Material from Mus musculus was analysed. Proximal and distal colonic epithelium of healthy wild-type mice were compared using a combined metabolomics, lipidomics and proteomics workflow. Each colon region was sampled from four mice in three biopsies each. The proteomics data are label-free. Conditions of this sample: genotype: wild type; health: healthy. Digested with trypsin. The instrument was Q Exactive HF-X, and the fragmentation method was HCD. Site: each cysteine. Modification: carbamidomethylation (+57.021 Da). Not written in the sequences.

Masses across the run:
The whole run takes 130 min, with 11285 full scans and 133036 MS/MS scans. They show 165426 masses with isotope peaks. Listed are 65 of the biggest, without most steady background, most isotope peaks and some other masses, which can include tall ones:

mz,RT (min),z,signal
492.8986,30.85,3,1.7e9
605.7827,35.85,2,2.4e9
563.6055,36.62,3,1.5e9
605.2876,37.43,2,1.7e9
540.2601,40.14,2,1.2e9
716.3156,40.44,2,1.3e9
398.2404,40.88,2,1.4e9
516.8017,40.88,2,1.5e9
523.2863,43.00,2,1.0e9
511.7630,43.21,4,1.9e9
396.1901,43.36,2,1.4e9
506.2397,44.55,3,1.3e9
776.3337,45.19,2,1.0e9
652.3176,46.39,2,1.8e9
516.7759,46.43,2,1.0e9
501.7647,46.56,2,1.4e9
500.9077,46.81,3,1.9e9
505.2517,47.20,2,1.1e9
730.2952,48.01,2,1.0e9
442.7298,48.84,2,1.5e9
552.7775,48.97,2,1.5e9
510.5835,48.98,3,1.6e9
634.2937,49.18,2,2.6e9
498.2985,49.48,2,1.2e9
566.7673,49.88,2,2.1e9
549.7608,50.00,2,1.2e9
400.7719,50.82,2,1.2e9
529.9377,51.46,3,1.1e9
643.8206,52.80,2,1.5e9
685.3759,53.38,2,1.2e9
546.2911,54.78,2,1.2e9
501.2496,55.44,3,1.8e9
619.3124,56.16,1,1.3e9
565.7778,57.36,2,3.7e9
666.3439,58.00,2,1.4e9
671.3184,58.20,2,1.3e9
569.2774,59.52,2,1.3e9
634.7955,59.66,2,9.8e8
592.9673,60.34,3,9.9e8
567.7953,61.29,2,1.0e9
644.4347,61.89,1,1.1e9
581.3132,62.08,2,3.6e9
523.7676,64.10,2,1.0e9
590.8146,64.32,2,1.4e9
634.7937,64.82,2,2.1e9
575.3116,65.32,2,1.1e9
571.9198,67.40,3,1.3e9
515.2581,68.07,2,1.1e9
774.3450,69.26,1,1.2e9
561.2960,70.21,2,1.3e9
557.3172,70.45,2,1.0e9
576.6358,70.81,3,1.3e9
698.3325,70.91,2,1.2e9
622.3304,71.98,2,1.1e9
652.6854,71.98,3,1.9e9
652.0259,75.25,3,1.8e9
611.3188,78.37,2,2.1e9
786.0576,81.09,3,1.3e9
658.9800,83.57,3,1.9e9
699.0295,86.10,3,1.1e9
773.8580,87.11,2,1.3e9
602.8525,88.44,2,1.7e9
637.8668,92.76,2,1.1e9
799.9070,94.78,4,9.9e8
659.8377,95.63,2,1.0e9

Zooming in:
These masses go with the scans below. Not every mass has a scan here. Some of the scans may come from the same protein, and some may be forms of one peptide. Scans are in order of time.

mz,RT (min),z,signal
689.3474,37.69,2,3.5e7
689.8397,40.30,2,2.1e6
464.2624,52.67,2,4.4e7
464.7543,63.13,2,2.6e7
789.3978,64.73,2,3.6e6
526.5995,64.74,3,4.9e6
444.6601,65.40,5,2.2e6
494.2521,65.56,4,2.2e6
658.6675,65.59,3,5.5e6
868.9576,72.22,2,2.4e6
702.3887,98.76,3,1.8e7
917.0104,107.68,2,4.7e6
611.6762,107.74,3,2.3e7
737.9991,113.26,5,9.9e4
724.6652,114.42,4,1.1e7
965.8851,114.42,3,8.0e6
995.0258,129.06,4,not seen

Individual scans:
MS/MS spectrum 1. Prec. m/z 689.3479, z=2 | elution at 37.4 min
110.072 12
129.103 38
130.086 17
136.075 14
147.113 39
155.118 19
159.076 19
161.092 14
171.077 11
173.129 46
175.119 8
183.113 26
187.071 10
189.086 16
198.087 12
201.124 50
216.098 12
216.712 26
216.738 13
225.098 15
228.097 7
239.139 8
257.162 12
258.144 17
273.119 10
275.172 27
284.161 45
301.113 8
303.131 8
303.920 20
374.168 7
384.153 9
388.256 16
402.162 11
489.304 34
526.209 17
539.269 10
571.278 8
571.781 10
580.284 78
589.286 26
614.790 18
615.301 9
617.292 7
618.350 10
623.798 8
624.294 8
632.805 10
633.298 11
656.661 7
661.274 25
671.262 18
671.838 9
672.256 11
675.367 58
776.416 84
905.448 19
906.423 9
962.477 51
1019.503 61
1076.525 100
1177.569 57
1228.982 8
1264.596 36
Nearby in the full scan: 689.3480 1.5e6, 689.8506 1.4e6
Leading candidate: ISTGGGETGETLQK
How sure: very high, 99%
Could also be: n/a
Peak annotations:
y1 +K 147.11
y2 +Q 275.17
y3 +L 388.26
y4 +T 489.30
y5 +E 618.35
y6 +G 675.37
y7 +T 776.42
y9 +GE 962.48
y10 +G 1019.50
y11 +G 1076.53
y12 +T 1177.57
y12^2 589.29
y13 +S 1264.60
y13^2 632.81
b2 +IS 201.12
y1-18 129.10
y1-17 130.09
y2-18 257.16
y2-17 258.14
y12-18^2 580.28
y13-18^2 623.80
y13-17^2 624.29
b2-18 183.11
b3-18 284.16
a2 173.13
int TG 159.08
int ST-28 161.09
int ST-18 171.08
int GE 187.07
int ST 189.09
int TGG-18 198.09
int TGG 216.10
int TGGG 273.12
int GGGE 301.11
int STGG 303.13

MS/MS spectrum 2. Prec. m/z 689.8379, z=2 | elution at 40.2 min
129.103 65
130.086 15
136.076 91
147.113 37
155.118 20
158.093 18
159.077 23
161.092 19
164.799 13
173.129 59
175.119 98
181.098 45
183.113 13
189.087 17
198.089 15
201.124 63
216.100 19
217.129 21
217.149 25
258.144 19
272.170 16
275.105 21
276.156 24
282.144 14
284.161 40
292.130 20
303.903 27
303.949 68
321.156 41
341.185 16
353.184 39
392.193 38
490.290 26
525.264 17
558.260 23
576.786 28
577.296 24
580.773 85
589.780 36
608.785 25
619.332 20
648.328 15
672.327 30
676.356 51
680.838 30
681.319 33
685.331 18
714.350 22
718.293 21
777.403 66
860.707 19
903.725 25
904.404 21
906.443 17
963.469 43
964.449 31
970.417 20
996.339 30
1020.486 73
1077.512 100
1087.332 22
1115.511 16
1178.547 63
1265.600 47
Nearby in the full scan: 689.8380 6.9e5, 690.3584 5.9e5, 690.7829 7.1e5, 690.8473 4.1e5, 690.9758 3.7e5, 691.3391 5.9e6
Relative to scan 1, the neutral mass is about 0.98 Da heavier. Recurring here: that scan's b2 and y1. Shifted by that mass: scan 1's y2 to 276.16, y4 to 490.29, y5 to 619.33, y6 to 676.36, y7 to 777.40.
Leading candidate: ISTGGGETGETLQ(deam)K
How sure: very high, 99%
Could also be: n/a
Peak annotations:
y1 +K 147.11
y2 +Q(deam) 276.16
y4 +TL 490.29
y5 +E 619.33
y6 +G 676.36
y7 +T 777.40
y8 +E 906.44
y9 +G 963.47
y10 +G 1020.49
y11 +G 1077.51
y12 +T 1178.55
y12^2 589.78
y13 +S 1265.60
b2 +IS 201.12
y1-18 129.10
y1-17 130.09
y2-18 258.14
y12-18^2 580.77
b2-18 183.11
b3-18 284.16
b4-18 341.19
a2 173.13
prec-18^2 680.84
prec-17^2 681.32
int TG 159.08
int ST-28 161.09
int ST 189.09
int TGG-18 198.09
int TGG 216.10

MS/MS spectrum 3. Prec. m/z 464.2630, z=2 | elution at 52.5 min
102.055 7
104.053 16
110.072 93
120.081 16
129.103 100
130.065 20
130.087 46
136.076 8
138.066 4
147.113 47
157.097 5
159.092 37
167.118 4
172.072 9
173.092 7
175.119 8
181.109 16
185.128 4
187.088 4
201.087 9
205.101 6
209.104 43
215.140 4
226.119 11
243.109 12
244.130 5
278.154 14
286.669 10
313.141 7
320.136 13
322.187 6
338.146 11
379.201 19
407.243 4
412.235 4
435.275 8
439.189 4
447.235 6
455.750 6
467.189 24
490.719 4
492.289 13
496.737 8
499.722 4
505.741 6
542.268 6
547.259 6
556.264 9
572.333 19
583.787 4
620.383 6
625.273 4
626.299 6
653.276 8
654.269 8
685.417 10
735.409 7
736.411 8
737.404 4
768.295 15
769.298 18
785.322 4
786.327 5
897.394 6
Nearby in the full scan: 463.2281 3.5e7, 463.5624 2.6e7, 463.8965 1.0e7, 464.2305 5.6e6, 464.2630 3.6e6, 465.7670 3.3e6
Leading candidate: NGAIHIFR
How sure: very high, 99%
Could also be: n/a
Peak annotations:
y1 +R 175.12
y2 +F 322.19
y3 +I 435.28
y4 +H 572.33
y4^2 286.67
y5 +I 685.42
y7^2 +GA 407.24
b2 +NG 172.07
b3 +A 243.11
y4-17^2 278.15
prec-17^2 455.75
imm(H) 110.07
imm(F) 120.08
Likely also present: HAEEWDKITMK (3+, m/z 463.23): y1 147.11, b2 209.10, b3 338.15, y3 379.20, b4 467.19, y4 492.29, y5 620.38, y6 735.41, b6 768.30

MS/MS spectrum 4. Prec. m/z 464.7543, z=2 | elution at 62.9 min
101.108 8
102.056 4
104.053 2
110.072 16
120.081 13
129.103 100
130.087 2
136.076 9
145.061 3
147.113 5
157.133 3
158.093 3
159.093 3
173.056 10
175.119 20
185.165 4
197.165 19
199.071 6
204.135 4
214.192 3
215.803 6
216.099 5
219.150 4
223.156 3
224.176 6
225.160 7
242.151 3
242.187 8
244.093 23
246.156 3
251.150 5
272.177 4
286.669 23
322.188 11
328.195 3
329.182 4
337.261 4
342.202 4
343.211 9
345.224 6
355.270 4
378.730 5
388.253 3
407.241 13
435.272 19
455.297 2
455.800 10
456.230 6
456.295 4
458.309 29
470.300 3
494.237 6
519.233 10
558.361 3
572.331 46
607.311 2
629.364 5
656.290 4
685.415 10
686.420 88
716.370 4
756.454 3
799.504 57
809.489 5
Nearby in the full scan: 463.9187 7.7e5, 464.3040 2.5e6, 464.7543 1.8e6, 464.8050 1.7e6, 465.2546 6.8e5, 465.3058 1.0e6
Against scan 3, the neutral mass is about 0.98 Da heavier. Shared peaks include that scan's y1, y2, y3, y4, y4^2, y5 and y7^2. Moved by the same mass: that scan's b2 to 173.06, b3 to 244.09.
Leading candidate: N(deam)GAIHIFR
How sure: very high, 99%
Could also be: n/a
Peak annotations:
y1 +R 175.12
y2 +F 322.19
y3 +I 435.27
y4 +H 572.33
y4^2 286.67
y5 +I 685.42
y5^2 343.21
y6 +A 756.45
y6^2 378.73
y7^2 +G 407.24
b2 +N(deam)G 173.06
b3 +A 244.09
b5 +IH 494.24
y1-17 158.09
a2 145.06
a3 216.10
int GAI 242.15
imm(H) 110.07
imm(F) 120.08

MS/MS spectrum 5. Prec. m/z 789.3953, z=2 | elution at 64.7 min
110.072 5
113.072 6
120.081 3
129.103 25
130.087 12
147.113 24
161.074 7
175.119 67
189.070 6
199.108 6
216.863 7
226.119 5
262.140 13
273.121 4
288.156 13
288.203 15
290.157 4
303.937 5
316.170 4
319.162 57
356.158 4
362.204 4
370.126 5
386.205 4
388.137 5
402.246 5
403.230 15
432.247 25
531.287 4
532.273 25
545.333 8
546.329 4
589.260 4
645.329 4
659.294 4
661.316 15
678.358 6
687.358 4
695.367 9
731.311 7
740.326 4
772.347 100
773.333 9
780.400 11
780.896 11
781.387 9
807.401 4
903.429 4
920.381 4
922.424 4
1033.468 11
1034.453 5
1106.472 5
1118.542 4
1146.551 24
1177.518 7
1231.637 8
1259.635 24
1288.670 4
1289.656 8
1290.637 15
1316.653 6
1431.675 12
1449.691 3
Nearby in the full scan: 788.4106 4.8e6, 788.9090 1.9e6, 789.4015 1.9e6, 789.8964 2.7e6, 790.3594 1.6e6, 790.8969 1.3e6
Leading candidate: GMTSEERELLIGDK
How sure: very high, 99%
Could also be: n/a
Peak annotations:
y1 +K 147.11
y2 +D 262.14
y3 +G 319.16
y4 +I 432.25
y5 +L 545.33
y11 1288.67
y12^2 +T 695.37
b2 +GM 189.07
b8 920.38
b9 +L 1033.47
b10 +L 1146.55
b11 +I 1259.64
b12 +G 1316.65
b13 +D 1431.68
y1-18 129.10
y1-17 130.09
b7-18 773.33
a2 161.07
a11 1231.64
prec-18^2 780.40
prec-18^2 isotope 780.90

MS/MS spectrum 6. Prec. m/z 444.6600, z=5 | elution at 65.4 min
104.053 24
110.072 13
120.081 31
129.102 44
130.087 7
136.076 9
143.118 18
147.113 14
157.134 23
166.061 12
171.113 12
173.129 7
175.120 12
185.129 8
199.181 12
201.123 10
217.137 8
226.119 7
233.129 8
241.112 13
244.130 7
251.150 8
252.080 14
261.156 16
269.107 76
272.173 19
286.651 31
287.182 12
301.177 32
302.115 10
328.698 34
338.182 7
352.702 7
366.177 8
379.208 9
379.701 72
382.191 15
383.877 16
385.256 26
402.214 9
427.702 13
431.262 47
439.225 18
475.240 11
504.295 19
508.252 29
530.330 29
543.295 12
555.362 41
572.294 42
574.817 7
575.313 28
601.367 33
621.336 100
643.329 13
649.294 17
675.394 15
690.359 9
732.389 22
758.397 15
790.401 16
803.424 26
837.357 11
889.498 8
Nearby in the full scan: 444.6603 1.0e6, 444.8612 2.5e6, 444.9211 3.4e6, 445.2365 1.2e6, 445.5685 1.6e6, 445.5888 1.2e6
Leading candidate: LIKEGETVTEVIHGEPVIKK
How sure: low, 60%
Could also be: another sequence or form - low, 40%
Peak annotations:
y1 +K 147.11
y12^2 675.39
y1-18 129.10
y1-17 130.09
a2 199.18
imm(H) 110.07
Likely also present: KDWLFAPHYR (3+, m/z 444.90): y1 175.12, b2 244.13, y2 338.18, y3 475.24, b4 543.30, y4 572.29, y5 643.33, b5 690.36, y6 790.40

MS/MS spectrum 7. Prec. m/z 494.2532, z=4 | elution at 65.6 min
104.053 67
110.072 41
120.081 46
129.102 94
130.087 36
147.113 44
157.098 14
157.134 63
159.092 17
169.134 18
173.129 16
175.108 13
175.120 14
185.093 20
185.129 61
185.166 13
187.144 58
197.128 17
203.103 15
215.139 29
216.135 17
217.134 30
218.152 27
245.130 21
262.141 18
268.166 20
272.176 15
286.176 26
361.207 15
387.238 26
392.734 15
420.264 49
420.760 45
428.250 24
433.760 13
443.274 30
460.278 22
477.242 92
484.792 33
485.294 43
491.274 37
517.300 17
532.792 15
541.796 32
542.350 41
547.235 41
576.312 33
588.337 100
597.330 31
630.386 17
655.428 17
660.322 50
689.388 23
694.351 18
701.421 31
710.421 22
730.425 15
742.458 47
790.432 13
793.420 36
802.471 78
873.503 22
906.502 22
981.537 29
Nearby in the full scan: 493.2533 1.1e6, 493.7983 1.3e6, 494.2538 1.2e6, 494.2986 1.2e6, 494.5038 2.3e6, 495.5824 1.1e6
Leading candidate: SKESDIMTTN(deam)GVIHVVDK
How sure: very high, 99%
Could also be: n/a
Peak annotations:
y1 +K 147.11
y2 +D 262.14
y3 +V 361.21
y4 +V 460.28
y5 +H 597.33
y6 +I 710.42
y8^2 +GV 433.76
y9 +N(deam) 981.54
y9^2 491.27
y10^2 +T 541.80
b2 +SK 216.14
b5 +ESD 547.24
b6 +I 660.32
y1-18 129.10
y1-17 130.09
y10-18^2 532.79
imm(M) 104.05
imm(H) 110.07

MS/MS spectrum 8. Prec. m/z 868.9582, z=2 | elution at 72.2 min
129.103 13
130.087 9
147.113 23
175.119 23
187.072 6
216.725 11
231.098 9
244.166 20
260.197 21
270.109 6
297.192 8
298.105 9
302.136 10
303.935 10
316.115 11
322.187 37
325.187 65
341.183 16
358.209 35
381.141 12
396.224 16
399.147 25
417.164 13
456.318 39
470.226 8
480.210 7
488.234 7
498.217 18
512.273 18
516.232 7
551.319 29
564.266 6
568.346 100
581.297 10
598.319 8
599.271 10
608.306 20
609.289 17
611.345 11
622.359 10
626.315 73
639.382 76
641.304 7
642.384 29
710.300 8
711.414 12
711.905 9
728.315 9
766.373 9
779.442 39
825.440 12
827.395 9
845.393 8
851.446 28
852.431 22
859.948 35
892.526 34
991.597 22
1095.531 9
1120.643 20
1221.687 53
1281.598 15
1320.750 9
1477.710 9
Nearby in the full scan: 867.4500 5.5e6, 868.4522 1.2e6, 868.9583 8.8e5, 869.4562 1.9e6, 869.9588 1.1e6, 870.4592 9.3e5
Leading candidate: EGETVTEVIHGEPVIK
How sure: very high, 99%
Could also be: n/a
Peak annotations:
y1 +K 147.11
y2 +I 260.20
y4 +PV 456.32
y6 +GE 642.38
y7 +H 779.44
y8 +I 892.53
y9 +V 991.60
y10 +E 1120.64
y11 +T 1221.69
y11^2 611.35
y12 +V 1320.75
y13^2 +T 711.41
b2 +EG 187.07
b3 +E 316.12
b4 +T 417.16
b5 +V 516.23
b8 +TEV 845.39
b10 +IH 1095.53
b12 +GE 1281.60
b12^2 641.30
b14 +PV 1477.71
y1-18 129.10
y1-17 130.09
b3-18 298.11
b4-18 399.15
b5-18 498.22
b6-18 599.27
b7-18 728.32
a5 488.23
prec-18^2 859.95

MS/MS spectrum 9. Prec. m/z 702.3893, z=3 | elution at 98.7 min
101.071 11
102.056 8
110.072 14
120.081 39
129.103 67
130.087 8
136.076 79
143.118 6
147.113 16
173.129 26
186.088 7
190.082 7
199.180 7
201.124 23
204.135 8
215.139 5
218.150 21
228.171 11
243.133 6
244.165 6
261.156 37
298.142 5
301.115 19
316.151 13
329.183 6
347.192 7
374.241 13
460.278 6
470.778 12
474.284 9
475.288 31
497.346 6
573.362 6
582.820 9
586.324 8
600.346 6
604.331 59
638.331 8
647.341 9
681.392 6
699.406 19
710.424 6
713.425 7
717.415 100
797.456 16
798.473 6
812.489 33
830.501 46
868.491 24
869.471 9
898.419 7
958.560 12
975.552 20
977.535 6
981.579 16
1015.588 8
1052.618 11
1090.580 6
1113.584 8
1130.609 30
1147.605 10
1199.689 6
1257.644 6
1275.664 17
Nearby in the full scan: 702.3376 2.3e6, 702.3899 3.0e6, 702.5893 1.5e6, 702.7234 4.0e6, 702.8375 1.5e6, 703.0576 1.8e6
Leading candidate: VKVGLSDLYN(deam)GQILETIGGK
How sure: very high, 99%
Could also be: n/a
Peak annotations:
y1 +K 147.11
y2 +G 204.14
y3 +G 261.16
y4 +I 374.24
y5 +T 475.29
y6 +E 604.33
y7 +L 717.42
y8 +I 830.50
y9 +Q 958.56
y10 +G 1015.59
y11 +N(deam) 1130.61
y12^2 +Y 647.34
b2 +VK 228.17
b5 +VGL 497.35
b7 +SD 699.41
b8 +L 812.49
b9 +Y 975.55
b10 +N(deam) 1090.58
b11 +G 1147.61
b12 +Q 1275.66
b12^2 638.33
y1-18 129.10
y1-17 130.09
y6-18 586.32
y9-18^2 470.78
y11-17 1113.58
b7-18 681.39
b12-18 1257.64
int LS-28 173.13
int GQ 186.09
int LS 201.12
int TI 215.14
int LE 243.13
int LSD-18 298.14
int N(deam)GQ 301.12
int LSD 316.15
int TIGG 329.18
imm(Q) 101.07
imm(E) 102.06
imm(Y) 136.08

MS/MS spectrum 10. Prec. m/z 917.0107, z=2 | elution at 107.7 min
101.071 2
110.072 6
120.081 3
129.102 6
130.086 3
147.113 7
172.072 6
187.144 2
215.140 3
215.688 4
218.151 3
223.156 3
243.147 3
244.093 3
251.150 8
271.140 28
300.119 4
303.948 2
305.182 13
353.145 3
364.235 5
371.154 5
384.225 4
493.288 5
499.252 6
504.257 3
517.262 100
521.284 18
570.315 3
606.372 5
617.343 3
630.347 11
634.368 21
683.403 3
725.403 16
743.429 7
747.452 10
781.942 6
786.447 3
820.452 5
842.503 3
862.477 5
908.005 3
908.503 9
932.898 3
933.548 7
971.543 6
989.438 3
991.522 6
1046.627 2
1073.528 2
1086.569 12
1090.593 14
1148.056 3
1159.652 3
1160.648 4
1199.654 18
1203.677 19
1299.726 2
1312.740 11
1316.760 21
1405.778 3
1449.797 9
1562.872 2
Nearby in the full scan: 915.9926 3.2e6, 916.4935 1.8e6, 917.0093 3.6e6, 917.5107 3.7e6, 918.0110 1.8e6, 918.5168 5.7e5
Leading candidate: NGVIHLIDEVLIPDSAK
How sure: very high, 99%
Could also be: n/a
Peak annotations:
y1 +K 147.11
y2 +A 218.15
y3 +S 305.18
y5 +PD 517.26
y6 +I 630.35
y7 +L 743.43
y8 +V 842.50
y9 +E 971.54
y10 +D 1086.57
y11 +I 1199.65
y12 +L 1312.74
y13 +H 1449.80
y13^2 725.40
y14 +I 1562.87
y14^2 781.94
b2 +NG 172.07
b3 +V 271.14
b4 +I 384.23
b5 +H 521.28
b6 +L 634.37
b7 +I 747.45
b8 +D 862.48
b9 +E 991.52
b10 +V 1090.59
b11 +L 1203.68
b12 +I 1316.76
y1-18 129.10
y1-17 130.09
y5-18 499.25
b5-17 504.26
b6-17 617.34
b12-17 1299.73
a3 243.15
a5 493.29
a6 606.37
prec-18^2 908.01
prec-17^2 908.50
int IH-28 223.16
int IH 251.15
int PDS 300.12
int IHL 364.24
int PDSA 371.15
imm(H) 110.07

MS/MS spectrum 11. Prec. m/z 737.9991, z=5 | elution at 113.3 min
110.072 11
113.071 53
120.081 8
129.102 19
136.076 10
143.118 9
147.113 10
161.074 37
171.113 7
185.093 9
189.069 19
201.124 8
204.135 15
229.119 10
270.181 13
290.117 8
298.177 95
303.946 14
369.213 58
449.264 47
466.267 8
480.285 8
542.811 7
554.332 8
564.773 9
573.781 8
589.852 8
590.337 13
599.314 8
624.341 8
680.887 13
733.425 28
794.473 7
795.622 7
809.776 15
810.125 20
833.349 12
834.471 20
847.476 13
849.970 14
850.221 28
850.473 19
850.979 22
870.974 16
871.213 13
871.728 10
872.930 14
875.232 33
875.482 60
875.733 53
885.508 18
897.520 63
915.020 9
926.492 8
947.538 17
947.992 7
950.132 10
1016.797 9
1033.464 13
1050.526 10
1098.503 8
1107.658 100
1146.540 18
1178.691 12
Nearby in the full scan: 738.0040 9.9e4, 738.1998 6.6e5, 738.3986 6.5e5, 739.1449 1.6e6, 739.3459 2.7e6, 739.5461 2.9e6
Against scan 5, this peptide measures about 2108.18 Da heavier. Shared peaks include scan 5's b2, b9, b10 and y1.
Leading candidate: GMTSEERELLIGDKNALQNIILYHLTPGVYIGK
How sure: very high, 99%
Could also be: n/a
Peak annotations:
y1 +K 147.11
y2 +G 204.14
y4 +YI 480.29
y7 +PGV 733.43
y8 +T 834.47
y10^2 +HL 542.81
y11^2 +Y 624.34
y12^2 +L 680.89
y15^2 +NII 850.98
y16^2 +Q 915.02
y22^3 809.78
y23^3 +I 847.48
b2 +GM 189.07
b3 +T 290.12
b9 1033.46
b10 +L 1146.54
b10^2 573.78
b16^2 872.93
b19^2 +LQN 1050.53
y1-18 129.10
b10-18^2 564.77
a2 161.07
int LTPG 369.21
imm(H) 110.07
imm(Y) 136.08

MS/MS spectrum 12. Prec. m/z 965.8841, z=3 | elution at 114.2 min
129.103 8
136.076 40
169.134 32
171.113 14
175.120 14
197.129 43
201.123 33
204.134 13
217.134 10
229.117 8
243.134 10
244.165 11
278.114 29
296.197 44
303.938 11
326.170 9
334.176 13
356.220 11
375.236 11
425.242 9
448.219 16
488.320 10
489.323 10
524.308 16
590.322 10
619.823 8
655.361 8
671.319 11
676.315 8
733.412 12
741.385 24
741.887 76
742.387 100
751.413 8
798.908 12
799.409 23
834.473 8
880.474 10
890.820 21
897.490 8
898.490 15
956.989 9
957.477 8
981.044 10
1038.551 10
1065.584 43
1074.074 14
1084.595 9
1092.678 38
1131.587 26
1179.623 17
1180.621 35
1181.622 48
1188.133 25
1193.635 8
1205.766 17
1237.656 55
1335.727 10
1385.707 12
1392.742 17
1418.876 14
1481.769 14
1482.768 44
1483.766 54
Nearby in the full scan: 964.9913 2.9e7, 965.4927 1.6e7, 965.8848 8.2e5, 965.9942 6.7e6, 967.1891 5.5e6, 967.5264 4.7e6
Compared with scan 11, this peptide measures about 790.33 Da lighter. Shared peaks include scan 11's y2 and y8. Moved by the same mass, divided by the ion's charge: scan 11's b9 to 243.13 (b2 here), b10 to 356.22 (b3 here), b19^2 to 655.36 (b12^2 here).
Leading candidate: ELLIGDKNALQNIILYHLTPGVYIGK
How sure: high, 90%
Could also be: n/a
Peak annotations:
y2 +GK 204.13
y8 834.47
b2 +EL 243.13
b3 +L 356.22
b12^2 655.36
y1-18 129.10
imm(Y) 136.08
Likely also present: VAYNPFGPGQFFDLSIR (2+, m/z 964.49): b2 171.11, y1 175.12, b3 334.18, y3 375.24, b4 448.22, y4 488.32, y10 1179.62

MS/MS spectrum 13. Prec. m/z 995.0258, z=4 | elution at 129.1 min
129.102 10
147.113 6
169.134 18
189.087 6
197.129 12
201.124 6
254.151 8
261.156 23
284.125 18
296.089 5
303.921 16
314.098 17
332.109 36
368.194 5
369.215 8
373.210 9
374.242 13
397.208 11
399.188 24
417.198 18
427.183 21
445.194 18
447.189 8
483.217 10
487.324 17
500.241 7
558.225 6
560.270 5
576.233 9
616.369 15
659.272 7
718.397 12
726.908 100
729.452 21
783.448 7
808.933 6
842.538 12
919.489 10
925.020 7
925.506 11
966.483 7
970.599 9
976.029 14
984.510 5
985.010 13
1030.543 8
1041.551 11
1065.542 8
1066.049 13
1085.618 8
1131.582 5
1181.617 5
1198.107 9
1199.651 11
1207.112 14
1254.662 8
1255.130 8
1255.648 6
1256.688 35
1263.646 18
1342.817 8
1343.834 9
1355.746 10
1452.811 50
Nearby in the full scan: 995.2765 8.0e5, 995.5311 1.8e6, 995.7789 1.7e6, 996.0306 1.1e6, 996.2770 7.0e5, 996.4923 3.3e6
Leading candidate: ESDIMTTNGVIHVVDKLLYPADIPVGNDQLLELLNK
How sure: very high, 99%
Could also be: n/a
Peak annotations:
y1 +K 147.11
y2 +N 261.16
y3 +L 374.24
y4 +L 487.32
y5 +E 616.37
y6 +L 729.45
y7 +L 842.54
y8 +Q 970.60
y9 +D 1085.62
y11 +GN 1256.69
y12 +V 1355.75
y13 +P 1452.81
y13^2 726.91
y14^2 +I 783.45
b3 +ESD 332.11
b4 +I 445.19
b5 +M 576.23
y1-18 129.10
y13-17^2 718.40
b3-18 314.10
b4-18 427.18
b5-18 558.23
b6-18 659.27
b22-17^2 1198.11
a2 189.09
a4 417.20
int PV-28 169.13
int PV 197.13
int PVG 254.15
int PAD 284.13
int PVGN 368.19
int PADI 397.21
int SDIM 447.19
int PVGND 483.22

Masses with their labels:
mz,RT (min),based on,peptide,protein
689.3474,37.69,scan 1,ISTGGGETGETLQK,Postn
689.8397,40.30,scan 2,ISTGGGETGETLQ(deam)K,Postn
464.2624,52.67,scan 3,NGAIHIFR,Postn
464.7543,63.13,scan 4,N(deam)GAIHIFR,Postn
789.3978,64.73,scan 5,GMTSEERELLIGDK,Postn
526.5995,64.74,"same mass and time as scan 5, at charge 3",GMTSEERELLIGDK,Postn
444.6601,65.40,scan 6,LIKEGETVTEVIHGEPVIKK (uncertain),"Postn, if the peptide is right"
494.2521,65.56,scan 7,SKESDIMTTN(deam)GVIHVVDK,Postn
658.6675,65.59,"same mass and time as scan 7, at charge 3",SKESDIMTTN(deam)GVIHVVDK,Postn
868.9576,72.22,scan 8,EGETVTEVIHGEPVIK,Postn
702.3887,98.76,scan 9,VKVGLSDLYN(deam)GQILETIGGK,Postn
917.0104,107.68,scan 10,NGVIHLIDEVLIPDSAK,Postn
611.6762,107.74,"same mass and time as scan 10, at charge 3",NGVIHLIDEVLIPDSAK,Postn
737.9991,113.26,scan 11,GMTSEERELLIGDKNALQNIILYHLTPGVYIGK,Postn
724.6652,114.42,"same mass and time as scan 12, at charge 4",ELLIGDKNALQNIILYHLTPGVYIGK,Postn
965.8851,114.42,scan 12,ELLIGDKNALQNIILYHLTPGVYIGK,Postn
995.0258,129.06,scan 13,ESDIMTTNGVIHVVDKLLYPADIPVGNDQLLELLNK,Postn

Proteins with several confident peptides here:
- Scans 1, 2, 3, 4, 5, 7, 8, 9, 10, 11, 12 and 13: 10 peptides of Periostin (Postn, Q62009). These scans cover residues 357-373, 438-457, 484-491, 545-577, 611-648, 718-733 and 767-780 of its 838 residues. Scan 6 may belong here too.